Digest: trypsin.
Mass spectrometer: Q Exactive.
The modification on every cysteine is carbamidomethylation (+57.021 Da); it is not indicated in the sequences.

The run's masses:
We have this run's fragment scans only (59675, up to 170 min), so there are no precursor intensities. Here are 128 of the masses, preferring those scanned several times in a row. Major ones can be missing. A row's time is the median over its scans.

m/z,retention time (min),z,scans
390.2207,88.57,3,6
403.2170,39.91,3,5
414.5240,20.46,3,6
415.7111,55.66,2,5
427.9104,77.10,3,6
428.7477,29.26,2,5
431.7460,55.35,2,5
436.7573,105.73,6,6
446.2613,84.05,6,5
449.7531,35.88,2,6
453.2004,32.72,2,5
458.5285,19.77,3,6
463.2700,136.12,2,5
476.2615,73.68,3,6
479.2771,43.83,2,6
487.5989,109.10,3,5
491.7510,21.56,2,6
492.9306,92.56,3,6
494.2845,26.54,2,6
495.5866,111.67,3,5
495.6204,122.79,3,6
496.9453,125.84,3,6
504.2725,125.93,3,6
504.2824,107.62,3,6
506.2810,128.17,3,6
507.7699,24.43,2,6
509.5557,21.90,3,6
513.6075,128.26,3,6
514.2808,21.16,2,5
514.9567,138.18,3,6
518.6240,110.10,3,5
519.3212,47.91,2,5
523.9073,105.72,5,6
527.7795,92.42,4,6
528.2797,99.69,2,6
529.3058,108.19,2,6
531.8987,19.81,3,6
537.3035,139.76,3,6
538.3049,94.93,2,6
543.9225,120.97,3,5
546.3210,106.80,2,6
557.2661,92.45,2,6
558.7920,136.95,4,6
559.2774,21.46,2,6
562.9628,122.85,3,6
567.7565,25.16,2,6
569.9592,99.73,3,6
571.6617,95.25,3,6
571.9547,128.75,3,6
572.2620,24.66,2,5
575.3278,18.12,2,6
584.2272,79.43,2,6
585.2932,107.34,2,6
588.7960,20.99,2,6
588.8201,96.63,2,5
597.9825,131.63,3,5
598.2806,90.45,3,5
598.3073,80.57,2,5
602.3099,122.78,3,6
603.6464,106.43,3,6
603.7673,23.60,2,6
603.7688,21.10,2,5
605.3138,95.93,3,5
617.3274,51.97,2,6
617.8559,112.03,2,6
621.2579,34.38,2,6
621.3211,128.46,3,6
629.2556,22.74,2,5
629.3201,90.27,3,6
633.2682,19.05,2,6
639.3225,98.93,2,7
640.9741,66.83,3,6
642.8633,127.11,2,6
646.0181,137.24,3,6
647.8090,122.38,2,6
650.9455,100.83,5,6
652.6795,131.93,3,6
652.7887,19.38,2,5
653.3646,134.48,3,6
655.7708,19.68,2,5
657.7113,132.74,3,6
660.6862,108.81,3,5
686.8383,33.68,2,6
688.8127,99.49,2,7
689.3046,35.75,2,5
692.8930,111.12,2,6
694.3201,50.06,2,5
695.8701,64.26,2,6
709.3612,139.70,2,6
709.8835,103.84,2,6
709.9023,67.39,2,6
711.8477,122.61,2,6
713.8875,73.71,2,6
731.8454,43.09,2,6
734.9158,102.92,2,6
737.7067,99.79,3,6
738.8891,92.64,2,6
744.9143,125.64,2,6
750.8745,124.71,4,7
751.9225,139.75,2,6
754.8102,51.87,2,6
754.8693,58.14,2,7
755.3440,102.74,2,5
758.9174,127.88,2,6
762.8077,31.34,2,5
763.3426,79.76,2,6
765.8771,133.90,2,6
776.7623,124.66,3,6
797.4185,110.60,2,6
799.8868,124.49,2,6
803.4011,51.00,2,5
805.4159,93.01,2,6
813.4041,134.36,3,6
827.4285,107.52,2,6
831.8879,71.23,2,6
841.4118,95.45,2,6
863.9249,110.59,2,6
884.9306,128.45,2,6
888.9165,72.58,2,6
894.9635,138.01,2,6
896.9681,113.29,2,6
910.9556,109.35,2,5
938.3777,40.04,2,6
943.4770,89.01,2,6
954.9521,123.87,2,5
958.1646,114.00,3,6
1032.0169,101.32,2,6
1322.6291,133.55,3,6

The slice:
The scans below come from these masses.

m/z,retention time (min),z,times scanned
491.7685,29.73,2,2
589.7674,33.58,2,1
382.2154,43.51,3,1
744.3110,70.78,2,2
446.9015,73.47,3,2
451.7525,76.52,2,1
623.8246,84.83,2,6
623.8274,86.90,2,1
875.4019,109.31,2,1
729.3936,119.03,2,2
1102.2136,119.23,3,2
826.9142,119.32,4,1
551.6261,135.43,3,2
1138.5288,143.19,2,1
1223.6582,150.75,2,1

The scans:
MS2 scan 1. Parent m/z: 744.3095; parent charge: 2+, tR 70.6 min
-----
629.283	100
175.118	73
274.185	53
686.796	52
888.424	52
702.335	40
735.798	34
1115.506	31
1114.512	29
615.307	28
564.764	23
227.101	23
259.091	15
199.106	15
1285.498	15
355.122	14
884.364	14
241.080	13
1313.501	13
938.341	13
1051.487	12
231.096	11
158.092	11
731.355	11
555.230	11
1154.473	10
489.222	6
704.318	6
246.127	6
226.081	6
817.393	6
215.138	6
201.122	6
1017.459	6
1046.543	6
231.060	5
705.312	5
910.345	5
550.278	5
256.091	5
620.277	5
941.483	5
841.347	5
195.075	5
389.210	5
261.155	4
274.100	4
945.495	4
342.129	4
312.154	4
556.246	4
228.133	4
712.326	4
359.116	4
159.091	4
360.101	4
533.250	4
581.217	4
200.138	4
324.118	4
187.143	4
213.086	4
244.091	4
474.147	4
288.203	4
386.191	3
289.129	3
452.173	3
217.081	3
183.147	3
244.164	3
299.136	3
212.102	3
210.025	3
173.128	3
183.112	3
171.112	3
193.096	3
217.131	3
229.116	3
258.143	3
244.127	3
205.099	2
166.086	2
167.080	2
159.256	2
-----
Annotated peaks:
* 175.12 = y1
* 274.19 = y2
* 389.21 = y3
* 615.31 = y5
* 702.34 = y6
* 888.42 = y7
* 1017.46 = y8
* 1114.51 = y9
* 259.09 = b2
* 1313.50 = b11
* 158.09 = y1-NH3
* 241.08 = b2-H2O
* 231.10 = a2
* 735.80 = p-NH3++
* 199.11 = int PE-CO
* 213.09 = int DP
* 227.10 = int PE
* 324.12 = int EDP-H2O
* 342.13 = int EDP
* 159.09 = immonium W
* 1115.51 = y9 isotope
Putative peptide: EEDPEWSPEDVR
Probability correct: 90%
Other possibilities: none

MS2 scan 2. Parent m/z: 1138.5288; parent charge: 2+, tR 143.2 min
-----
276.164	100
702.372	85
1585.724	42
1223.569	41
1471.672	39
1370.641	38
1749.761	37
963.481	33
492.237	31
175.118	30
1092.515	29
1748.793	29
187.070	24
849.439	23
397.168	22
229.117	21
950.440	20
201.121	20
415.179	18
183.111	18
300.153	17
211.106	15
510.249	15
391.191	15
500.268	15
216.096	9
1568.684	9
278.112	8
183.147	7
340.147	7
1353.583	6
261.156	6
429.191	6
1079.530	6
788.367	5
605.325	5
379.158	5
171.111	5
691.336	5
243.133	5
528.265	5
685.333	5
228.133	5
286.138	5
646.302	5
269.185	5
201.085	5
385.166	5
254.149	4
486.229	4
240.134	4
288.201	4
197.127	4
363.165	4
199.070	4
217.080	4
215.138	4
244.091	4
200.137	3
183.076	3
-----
Annotated peaks:
* 175.12 = y1
* 276.16 = y2
* 391.19 = y3
* 492.24 = y4
* 605.33 = y5
* 702.37 = y6
* 849.44 = y7
* 963.48 = y8
* 1092.52 = y9
* 1223.57 = y10
* 1370.64 = y11
* 1471.67 = y12
* 1585.72 = y13
* 1748.79 = y14
* 229.12 = b2
* 415.18 = b4
* 528.27 = b5
* 1568.68 = y13-NH3
* 211.11 = b2-H2O
* 340.15 = b3-H2O
* 397.17 = b4-H2O
* 510.25 = b5-H2O
* 201.12 = a2
* 500.27 = a5
* 171.11 = int GL
* 187.07 = int EG
* 197.13 = int IT-H2O
* 199.07 = int TD-H2O
* 215.14 = int IT
* 216.10 = int NT
* 217.08 = int TD
* 244.09 = int EN
* 278.11 = int YN
* 286.14 = int VEG
* 300.15 = int EGL
* 363.17 = int NTF
* 379.16 = int YNT
Putative peptide: EVEGLYNTFMENFPITDTR
Probability correct: 99%
Other possibilities: none

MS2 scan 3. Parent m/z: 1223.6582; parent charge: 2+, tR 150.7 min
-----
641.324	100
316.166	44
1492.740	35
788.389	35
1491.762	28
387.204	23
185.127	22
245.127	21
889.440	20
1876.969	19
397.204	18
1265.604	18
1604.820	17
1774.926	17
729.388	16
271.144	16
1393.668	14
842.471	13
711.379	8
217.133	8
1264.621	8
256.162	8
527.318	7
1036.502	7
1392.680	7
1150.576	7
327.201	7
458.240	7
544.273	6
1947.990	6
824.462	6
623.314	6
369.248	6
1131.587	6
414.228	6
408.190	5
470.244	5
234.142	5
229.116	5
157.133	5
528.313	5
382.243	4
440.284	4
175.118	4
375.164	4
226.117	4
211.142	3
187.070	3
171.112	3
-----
Annotated peaks:
* 234.14 = y2
* 397.20 = y3
* 544.27 = y4
* 641.32 = y5
* 788.39 = y6
* 889.44 = y7
* 1036.50 = y8
* 1264.62 = y10
* 1392.68 = y11
* 1604.82 = y13
* 1774.93 = y15
* 1131.59 = y20++
* 185.13 = b2
* 316.17 = b3
* 729.39 = b8
* 842.47 = b9
* 623.31 = y5-H2O
* 711.38 = b8-H2O
* 824.46 = b9-H2O
* 157.13 = a2
* 171.11 = int GL
* 217.13 = int FP-CO
* 229.12 = int DL
* 245.13 = int FP
* 256.16 = int LAA
* 387.20 = int AMLA
* 408.19 = int PFY
Putative peptide: IAMLAATGLIVQDLFTFPFYSK
Probability correct: 99%
Other possibilities: none

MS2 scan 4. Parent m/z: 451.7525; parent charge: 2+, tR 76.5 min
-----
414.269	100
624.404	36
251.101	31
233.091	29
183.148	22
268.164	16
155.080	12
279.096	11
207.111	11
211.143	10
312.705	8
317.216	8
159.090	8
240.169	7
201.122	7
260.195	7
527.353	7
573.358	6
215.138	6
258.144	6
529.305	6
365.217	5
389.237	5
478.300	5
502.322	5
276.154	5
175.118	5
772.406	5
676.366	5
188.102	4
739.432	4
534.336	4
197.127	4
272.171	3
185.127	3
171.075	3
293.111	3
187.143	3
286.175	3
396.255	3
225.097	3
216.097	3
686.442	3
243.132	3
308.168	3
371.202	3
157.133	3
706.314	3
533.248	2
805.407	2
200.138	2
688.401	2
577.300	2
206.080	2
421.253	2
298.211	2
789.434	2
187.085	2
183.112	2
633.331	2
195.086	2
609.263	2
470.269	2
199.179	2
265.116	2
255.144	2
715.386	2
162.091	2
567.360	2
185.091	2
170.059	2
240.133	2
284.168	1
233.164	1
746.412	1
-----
Annotated peaks:
* 260.20 = y2
* 317.22 = y3
* 414.27 = y4
* 527.35 = y5
* 624.40 = y6
* 312.71 = y6++
* 739.43 = y7
* 279.10 = b2
* 396.26 = y4-H2O
* 251.10 = a2
* 155.08 = int PG
* 183.15 = int PL-CO
* 211.14 = int PL
* 268.16 = int LPG
* 365.22 = int PLPG
* 478.30 = int PLPGI
Putative peptide: YDPLPGIK
Probability correct: 99%
Other possibilities: none

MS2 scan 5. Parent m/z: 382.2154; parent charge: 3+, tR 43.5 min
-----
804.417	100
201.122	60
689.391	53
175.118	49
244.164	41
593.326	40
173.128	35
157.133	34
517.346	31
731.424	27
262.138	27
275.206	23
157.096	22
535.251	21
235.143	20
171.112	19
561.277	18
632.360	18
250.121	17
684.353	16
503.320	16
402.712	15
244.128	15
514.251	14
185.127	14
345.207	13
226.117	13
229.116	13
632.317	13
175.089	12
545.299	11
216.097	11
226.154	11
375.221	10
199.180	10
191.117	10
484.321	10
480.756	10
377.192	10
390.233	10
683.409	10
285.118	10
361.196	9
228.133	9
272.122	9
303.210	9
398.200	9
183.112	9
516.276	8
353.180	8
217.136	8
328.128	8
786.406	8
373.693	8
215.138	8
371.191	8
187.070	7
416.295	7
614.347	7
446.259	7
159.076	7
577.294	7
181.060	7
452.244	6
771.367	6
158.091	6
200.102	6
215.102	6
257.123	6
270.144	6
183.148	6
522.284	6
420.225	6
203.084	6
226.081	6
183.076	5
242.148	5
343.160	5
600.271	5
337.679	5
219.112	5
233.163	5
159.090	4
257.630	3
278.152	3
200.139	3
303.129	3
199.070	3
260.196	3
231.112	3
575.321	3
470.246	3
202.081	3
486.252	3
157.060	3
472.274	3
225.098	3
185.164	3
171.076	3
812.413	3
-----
Annotated peaks:
* 175.12 = y1
* 303.21 = y2
* 416.30 = y3
* 517.35 = y4
* 689.39 = y6
* 804.42 = y7
* 402.71 = y7++
* 452.24 = y8++
* 480.76 = y9++
* 516.28 = y10++
* 185.13 = b2
* 242.15 = b3
* 158.09 = y1-NH3
* 200.14 = y3-NH3++
* 786.41 = y7-H2O
* 157.13 = a2
* 228.13 = int AGV
* 272.12 = int GVD
* 343.16 = int AGVD
Putative peptide: IAGVDGDTLKR
Probability correct: 99%
Other possibilities: none

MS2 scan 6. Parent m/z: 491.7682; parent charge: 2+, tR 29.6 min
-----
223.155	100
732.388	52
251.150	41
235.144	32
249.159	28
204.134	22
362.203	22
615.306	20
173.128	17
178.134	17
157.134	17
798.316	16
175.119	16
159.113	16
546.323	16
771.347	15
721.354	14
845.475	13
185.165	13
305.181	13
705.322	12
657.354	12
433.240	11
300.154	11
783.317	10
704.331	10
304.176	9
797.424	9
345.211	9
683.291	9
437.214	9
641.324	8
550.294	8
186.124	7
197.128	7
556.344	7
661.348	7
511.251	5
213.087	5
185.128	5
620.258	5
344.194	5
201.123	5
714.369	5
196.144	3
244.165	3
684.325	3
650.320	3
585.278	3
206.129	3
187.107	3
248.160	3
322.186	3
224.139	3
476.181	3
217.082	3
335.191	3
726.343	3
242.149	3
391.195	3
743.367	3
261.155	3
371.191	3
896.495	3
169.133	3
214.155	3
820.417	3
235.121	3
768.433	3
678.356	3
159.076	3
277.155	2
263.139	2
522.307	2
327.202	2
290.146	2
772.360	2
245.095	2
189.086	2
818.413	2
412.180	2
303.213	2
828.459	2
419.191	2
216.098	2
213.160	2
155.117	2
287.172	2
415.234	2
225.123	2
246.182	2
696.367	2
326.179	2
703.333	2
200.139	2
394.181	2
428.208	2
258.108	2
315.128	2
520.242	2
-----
Annotated peaks: nothing assigned
Putative peptide: not identified

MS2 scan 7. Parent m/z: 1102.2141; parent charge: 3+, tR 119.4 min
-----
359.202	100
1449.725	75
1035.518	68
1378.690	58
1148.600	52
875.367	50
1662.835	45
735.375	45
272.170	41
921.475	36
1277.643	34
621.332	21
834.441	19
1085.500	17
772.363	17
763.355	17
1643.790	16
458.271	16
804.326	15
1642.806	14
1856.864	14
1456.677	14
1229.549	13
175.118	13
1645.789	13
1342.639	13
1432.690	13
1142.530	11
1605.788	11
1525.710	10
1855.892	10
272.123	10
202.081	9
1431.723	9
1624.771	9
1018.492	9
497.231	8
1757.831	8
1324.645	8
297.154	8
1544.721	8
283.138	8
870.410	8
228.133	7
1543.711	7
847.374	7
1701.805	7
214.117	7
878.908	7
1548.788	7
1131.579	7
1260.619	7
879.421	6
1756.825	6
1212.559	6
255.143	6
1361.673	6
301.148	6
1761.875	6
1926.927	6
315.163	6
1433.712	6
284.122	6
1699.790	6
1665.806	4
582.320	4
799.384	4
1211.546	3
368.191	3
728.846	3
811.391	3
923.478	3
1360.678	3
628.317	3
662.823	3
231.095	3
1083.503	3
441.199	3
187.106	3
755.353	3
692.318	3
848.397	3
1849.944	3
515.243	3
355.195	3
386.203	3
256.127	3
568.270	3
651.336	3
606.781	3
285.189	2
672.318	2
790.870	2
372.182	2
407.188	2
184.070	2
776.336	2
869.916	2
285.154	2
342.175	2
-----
Annotated peaks:
* 175.12 = y1
* 272.17 = y2
* 359.20 = y3
* 458.27 = y4
* 621.33 = y5
* 735.38 = y6
* 368.19 = y6++
* 834.44 = y7
* 921.48 = y8
* 1035.52 = y9
* 1148.60 = y10
* 1277.64 = y11
* 1378.69 = y12
* 1449.73 = y13
* 1548.79 = y14
* 1662.84 = y16
* 272.12 = b3
* 804.33 = b7
* 875.37 = b8
* 1085.50 = b10
* 1142.53 = b11
* 1229.55 = b12
* 1342.64 = b13
* 1456.68 = b14
* 728.85 = b14++
* 1543.71 = b15
* 772.36 = b15++
* 1699.79 = b17
* 1756.83 = b18
* 878.91 = b18++
* 1855.89 = b19
* 1926.93 = b20
* 255.14 = y2-NH3
* 342.18 = y3-NH3
* 1018.49 = y9-NH3
* 1131.58 = y10-NH3
* 1260.62 = y11-NH3
* 1360.68 = y12-H2O
* 1361.67 = y12-NH3
* 1431.72 = y13-H2O
* 1432.69 = y13-NH3
* 1211.55 = b12-H2O
* 662.82 = b13-H2O++
* 1525.71 = b15-H2O
* 763.36 = b15-H2O++
* 1624.77 = b16-H2O
* 869.92 = b18-H2O++
* 870.41 = b18-NH3++
* 776.34 = a7
* 847.37 = a8
* 184.07 = int NS-H2O
* 187.11 = int SV
* 202.08 = int NS
* 214.12 = int VN
* 228.13 = int LN
* 231.10 = int TE
* 283.14 = int NSV-H2O
* 285.15 = int GGVA
* 297.15 = int SLN-H2O
* 301.15 = int NSV
* 315.16 = int SLN
* 355.20 = int PLGS
* 582.32 = int PLGSLN
* 1544.72 = b15 isotope
* 1757.83 = b18 isotope
Putative peptide: AAEYMTHAPLGSLNSVGGVATEINSVNYVSPR
Probability correct: 99%
Other possibilities: none

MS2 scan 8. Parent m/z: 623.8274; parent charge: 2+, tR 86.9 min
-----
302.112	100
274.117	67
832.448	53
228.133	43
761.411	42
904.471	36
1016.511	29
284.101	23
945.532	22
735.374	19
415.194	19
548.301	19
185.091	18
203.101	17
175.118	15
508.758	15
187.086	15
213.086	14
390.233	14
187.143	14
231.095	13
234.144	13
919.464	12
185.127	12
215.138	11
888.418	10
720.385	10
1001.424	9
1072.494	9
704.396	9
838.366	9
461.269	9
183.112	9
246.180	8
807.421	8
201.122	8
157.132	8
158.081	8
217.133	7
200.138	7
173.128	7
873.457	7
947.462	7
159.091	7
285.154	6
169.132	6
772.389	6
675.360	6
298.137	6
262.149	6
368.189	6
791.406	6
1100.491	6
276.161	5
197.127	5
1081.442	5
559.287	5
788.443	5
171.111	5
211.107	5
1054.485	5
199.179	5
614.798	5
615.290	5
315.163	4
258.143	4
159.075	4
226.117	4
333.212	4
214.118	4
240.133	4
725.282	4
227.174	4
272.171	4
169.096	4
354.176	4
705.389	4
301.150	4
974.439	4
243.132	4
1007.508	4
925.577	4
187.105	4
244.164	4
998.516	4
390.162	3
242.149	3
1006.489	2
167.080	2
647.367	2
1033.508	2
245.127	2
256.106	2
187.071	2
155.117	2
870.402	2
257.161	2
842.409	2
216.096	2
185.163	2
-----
Annotated peaks:
* 234.14 = y2
* 647.37 = y7
* 704.40 = y8
* 761.41 = y9
* 832.45 = y10
* 945.53 = y11
* 302.11 = b2
* 415.19 = b3
* 284.10 = b2-H2O
* 274.12 = a2
* 216.10 = int GGT
* 240.13 = int GIS-H2O
* 242.15 = int LAG
* 258.14 = int GIS
* 301.15 = int GTAA
* 159.09 = immonium W
Putative peptide: DWLAGGTAAGISK
Probability correct: 70%
Other possibilities: something else (confidence 30%)

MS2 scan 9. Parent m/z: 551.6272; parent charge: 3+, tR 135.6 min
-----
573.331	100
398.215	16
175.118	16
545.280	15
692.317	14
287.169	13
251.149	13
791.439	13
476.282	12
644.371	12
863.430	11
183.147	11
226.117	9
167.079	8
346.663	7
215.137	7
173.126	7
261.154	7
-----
Annotated peaks:
* 175.12 = y1
* 476.28 = y4
* 573.33 = y5
* 287.17 = y5++
* 644.37 = y6
* 791.44 = y7
* 251.15 = b2
* 398.22 = b3
* 545.28 = b4
* 692.32 = b5
* 346.66 = b5++
* 215.14 = int LT
Putative peptide: LHFFM(ox)LGFAPLTSR
Probability correct: 99%
Other possibilities: none

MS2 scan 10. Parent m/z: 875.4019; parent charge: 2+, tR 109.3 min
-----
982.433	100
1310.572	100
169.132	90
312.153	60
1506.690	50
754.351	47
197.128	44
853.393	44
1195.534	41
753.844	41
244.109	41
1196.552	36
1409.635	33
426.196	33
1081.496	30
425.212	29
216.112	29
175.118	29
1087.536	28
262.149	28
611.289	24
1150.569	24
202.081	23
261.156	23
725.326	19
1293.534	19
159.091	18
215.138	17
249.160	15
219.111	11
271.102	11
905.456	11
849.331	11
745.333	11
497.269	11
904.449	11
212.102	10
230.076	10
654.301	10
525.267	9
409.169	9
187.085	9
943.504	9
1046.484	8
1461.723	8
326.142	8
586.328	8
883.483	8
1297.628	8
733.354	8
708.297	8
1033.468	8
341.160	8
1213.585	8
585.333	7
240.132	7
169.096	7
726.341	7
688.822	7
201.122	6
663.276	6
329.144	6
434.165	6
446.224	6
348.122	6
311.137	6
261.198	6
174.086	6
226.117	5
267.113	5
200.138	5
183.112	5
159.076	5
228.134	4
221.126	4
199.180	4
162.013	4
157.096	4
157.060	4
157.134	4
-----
Annotated peaks:
* 175.12 = y1
* 262.15 = y2
* 425.21 = y3
* 611.29 = y4
* 725.33 = y5
* 853.39 = y6
* 982.43 = y7
* 1081.50 = y8
* 1195.53 = y9
* 1310.57 = y10
* 1409.64 = y11
* 1506.69 = y12
* 753.84 = y12++
* 244.11 = b2
* 341.16 = b3
* 708.30 = y5-NH3
* 1293.53 = y10-NH3
* 745.33 = y12-NH3++
* 216.11 = a2
* 169.13 = int PV-CO
* 197.13 = int PV
* 202.08 = int DN-CO
* 230.08 = int DN
* 312.15 = int PVD
* 329.14 = int VDN
* 426.20 = int PVDN
* 525.27 = int PVDNV
* 654.30 = int PVDNVE
* 159.09 = immonium W
* 754.35 = y12++ isotope
Putative peptide: GWPVDNVEQNWYSR
Probability correct: 99%
Other possibilities: none

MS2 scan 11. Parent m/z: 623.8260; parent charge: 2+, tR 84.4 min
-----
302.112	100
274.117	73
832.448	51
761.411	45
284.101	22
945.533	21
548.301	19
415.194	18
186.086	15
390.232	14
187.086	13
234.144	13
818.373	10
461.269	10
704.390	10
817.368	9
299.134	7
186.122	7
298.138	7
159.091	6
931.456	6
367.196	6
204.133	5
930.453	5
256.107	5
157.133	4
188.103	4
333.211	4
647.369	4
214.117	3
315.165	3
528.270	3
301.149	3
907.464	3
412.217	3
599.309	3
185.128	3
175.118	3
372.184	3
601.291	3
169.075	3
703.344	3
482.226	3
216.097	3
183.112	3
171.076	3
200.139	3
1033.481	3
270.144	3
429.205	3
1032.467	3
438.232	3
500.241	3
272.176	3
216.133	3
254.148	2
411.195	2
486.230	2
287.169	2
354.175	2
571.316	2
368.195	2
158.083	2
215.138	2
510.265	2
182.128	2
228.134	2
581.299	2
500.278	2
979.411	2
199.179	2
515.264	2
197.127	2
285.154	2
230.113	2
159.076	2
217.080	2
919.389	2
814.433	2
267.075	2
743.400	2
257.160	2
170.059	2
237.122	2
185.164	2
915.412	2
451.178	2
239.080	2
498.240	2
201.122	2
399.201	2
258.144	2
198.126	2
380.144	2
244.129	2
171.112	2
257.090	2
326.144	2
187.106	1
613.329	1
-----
Annotated peaks:
* 234.14 = y2
* 647.37 = y7
* 704.39 = y8
* 761.41 = y9
* 832.45 = y10
* 945.53 = y11
* 302.11 = b2
* 415.19 = b3
* 486.23 = b4
* 216.13 = y2-H2O
* 743.40 = y9-H2O
* 814.43 = y10-H2O
* 284.10 = b2-H2O
* 274.12 = a2
* 157.13 = int LA-CO
* 159.08 = int GT
* 171.11 = int GI
* 183.11 = int IS-H2O
* 185.13 = int LA
* 186.09 = int AGG
* 201.12 = int IS
* 216.10 = int GGT
* 230.11 = int GTA
* 244.13 = int TAA
* 258.14 = int GIS
* 301.15 = int GTAA
* 159.09 = immonium W
Putative peptide: DWLAGGTAAGISK
Probability correct: 85%
Other possibilities: something else (confidence 15%)

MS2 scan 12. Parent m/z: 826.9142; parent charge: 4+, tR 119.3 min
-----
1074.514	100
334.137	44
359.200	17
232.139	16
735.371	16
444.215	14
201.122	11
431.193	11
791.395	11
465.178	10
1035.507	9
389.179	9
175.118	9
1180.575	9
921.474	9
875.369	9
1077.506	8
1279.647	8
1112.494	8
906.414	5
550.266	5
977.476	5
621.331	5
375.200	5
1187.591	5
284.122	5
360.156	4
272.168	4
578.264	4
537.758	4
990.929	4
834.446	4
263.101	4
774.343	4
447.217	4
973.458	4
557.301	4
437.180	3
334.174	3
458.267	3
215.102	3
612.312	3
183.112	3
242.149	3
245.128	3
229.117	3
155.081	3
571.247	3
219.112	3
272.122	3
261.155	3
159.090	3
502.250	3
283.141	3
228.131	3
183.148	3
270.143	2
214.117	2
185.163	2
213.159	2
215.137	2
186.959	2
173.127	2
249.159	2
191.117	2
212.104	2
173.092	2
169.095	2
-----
Same neutral mass as scan 7, at another charge and at about the same time. Shared peaks include that scan's y2, y3, y4, y5, y6, y7, y8 and y9.
Annotated peaks:
* 175.12 = y1
* 272.17 = y2
* 359.20 = y3
* 458.27 = y4
* 621.33 = y5
* 735.37 = y6
* 834.45 = y7
* 921.47 = y8
* 1035.51 = y9
* 272.12 = b3
* 875.37 = b8
Putative peptide: AAEYMTHAPLGSLNSVGGVATEINSVNYVSPR
Probability correct: 90%
Other possibilities: none

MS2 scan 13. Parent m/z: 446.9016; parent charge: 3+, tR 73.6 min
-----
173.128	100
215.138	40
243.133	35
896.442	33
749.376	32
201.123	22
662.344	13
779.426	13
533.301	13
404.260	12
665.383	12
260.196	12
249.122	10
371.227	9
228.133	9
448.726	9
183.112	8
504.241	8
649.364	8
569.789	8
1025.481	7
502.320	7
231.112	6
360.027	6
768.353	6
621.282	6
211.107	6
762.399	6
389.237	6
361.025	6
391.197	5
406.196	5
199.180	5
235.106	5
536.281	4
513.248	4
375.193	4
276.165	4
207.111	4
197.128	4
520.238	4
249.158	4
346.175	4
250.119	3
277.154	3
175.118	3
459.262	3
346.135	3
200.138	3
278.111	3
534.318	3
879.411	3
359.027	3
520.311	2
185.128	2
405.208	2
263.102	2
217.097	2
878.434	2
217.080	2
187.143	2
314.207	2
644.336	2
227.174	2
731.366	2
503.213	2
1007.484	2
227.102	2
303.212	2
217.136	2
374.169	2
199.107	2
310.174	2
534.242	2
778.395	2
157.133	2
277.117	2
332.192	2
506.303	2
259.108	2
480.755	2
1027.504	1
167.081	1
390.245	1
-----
Annotated peaks:
* 303.21 = y2
* 404.26 = y3
* 533.30 = y4
* 662.34 = y5
* 749.38 = y6
* 375.19 = y6++
* 896.44 = y7
* 448.73 = y7++
* 1025.48 = y8
* 513.25 = y8++
* 569.79 = y9++
* 201.12 = b2
* 314.21 = b3
* 644.34 = y5-H2O
* 731.37 = y6-H2O
* 878.43 = y7-H2O
* 879.41 = y7-NH3
* 1007.48 = y8-H2O
* 504.24 = y8-H2O++
* 183.11 = b2-H2O
* 173.13 = a2
* 199.18 = int LI-CO
* 207.11 = int FS-CO
* 215.14 = int IE-CO
* 217.08 = int SE
* 217.10 = int FS-H2O
* 227.17 = int LI
* 235.11 = int FS
* 243.13 = int IE
* 249.12 = int EF-CO
* 259.11 = int EF-H2O
* 277.12 = int EF
Putative peptide: SLIEFSEETRK
Probability correct: 99%
Other possibilities: none

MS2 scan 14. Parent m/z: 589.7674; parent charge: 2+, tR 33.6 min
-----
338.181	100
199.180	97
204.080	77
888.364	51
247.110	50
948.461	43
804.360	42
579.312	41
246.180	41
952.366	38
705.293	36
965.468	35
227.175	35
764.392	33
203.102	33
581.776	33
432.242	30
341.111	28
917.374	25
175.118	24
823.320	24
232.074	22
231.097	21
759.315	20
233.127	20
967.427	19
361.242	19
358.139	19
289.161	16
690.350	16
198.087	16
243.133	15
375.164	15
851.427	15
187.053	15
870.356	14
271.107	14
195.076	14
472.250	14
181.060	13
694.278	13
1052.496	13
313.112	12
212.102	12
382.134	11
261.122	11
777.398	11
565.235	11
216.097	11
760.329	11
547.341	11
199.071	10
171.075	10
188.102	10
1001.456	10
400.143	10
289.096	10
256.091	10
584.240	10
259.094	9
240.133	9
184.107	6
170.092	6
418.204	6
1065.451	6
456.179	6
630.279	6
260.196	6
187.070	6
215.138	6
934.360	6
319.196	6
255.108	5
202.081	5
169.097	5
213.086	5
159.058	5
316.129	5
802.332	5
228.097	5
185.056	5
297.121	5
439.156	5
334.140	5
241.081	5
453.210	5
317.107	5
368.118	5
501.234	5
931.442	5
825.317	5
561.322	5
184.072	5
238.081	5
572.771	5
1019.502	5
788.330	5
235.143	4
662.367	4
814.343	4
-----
Annotated peaks:
* 175.12 = y1
* 289.16 = y2
* 418.20 = y3
* 565.24 = y4
* 694.28 = y5
* 823.32 = y6
* 952.37 = y7
* 1065.45 = y8
* 227.18 = b2
* 630.28 = y5-CH4SO
* 888.36 = y7-CH4SO
* 934.36 = y7-H2O
* 1001.46 = y8-CH4SO
* 199.18 = a2
Putative peptide: LLEEEM(ox)ENR
Probability correct: 90%
Other possibilities: none

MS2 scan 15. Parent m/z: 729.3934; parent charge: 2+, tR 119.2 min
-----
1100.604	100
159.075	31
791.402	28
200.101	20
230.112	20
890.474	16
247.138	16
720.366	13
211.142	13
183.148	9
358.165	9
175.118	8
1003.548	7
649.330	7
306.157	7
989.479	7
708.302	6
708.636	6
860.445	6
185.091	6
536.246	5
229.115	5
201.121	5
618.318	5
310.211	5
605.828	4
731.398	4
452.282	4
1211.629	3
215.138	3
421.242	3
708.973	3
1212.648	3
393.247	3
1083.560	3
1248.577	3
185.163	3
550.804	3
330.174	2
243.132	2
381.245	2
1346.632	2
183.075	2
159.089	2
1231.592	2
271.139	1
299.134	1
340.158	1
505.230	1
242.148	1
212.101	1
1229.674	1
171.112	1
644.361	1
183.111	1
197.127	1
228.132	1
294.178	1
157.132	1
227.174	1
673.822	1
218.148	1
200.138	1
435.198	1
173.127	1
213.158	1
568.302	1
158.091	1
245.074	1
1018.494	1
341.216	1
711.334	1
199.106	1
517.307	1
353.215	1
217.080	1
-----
Annotated peaks:
* 175.12 = y1
* 306.16 = y2
* 435.20 = y3
* 536.25 = y4
* 649.33 = y5
* 720.37 = y6
* 791.40 = y7
* 890.47 = y8
* 1003.55 = y9
* 1100.60 = y10
* 550.80 = y10++
* 159.08 = b2
* 230.11 = b3
* 568.30 = b6
* 158.09 = y1-NH3
* 1211.63 = y11-NH3
* 605.83 = y11-H2O++
* 212.10 = b3-H2O
* 340.16 = b4-H2O
* 171.11 = int VA
* 183.15 = int PL-CO
* 185.16 = int LV-CO
* 197.13 = int IT-H2O
* 200.10 = int AQ
* 211.14 = int PL
* 213.16 = int LV
* 215.14 = int IT
* 242.15 = int VAA
* 271.14 = int AAQ
* 310.21 = int PLV
* 381.25 = int PLVA
* 452.28 = int PLVAA
Putative peptide: SAAQPLVAAITEMR
Probability correct: 99%
Other possibilities: none

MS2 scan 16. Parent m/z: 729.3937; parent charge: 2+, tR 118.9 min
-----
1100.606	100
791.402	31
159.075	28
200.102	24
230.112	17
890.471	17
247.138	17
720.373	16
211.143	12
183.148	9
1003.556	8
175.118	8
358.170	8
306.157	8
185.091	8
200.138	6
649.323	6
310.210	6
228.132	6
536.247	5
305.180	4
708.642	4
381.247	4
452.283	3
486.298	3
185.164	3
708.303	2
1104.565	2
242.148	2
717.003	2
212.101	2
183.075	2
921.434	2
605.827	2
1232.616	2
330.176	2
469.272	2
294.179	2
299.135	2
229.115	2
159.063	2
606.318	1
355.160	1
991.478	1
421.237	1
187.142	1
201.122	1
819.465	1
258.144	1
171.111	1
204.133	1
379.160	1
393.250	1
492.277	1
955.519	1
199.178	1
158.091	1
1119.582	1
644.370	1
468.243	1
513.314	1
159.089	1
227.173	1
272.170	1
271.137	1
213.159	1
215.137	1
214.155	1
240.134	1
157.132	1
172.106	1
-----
Same precursor as scan 15 and at about the same time. Recurring here: that scan's y1, y2, y4, y6, y7, y8, y9 and y10.
Annotated peaks:
* 175.12 = y1
* 306.16 = y2
* 536.25 = y4
* 720.37 = y6
* 791.40 = y7
* 890.47 = y8
* 1003.56 = y9
* 1100.61 = y10
* 159.08 = b2
* 230.11 = b3
* 358.17 = b4
* 158.09 = y1-NH3
* 605.83 = y11-H2O++
* 606.32 = y11-NH3++
* 212.10 = b3-H2O
* 330.18 = a4
* 171.11 = int VA
* 172.11 = int AQ-CO
* 183.15 = int PL-CO
* 185.16 = int LV-CO
* 187.14 = int IT-CO
* 200.10 = int AQ
* 211.14 = int PL
* 213.16 = int LV
* 215.14 = int IT
* 242.15 = int VAA
* 271.14 = int AAQ
* 310.21 = int PLV
* 381.25 = int PLVA
* 452.28 = int PLVAA
Putative peptide: SAAQPLVAAITEMR
Probability correct: 99%
Other possibilities: none

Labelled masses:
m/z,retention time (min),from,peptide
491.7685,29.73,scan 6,not assigned
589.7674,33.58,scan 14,LLEEEM(ox)ENR
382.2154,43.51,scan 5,IAGVDGDTLKR
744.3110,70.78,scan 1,EEDPEWSPEDVR
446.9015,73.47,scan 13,SLIEFSEETRK
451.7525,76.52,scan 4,YDPLPGIK
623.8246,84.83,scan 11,DWLAGGTAAGISK
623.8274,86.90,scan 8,DWLAGGTAAGISK (uncertain)
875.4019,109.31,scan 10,GWPVDNVEQNWYSR
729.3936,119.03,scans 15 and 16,SAAQPLVAAITEMR
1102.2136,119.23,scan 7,AAEYMTHAPLGSLNSVGGVATEINSVNYVSPR
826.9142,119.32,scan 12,AAEYMTHAPLGSLNSVGGVATEINSVNYVSPR
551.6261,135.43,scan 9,LHFFM(ox)LGFAPLTSR
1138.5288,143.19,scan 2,EVEGLYNTFMENFPITDTR
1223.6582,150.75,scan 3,IAMLAATGLIVQDLFTFPFYSK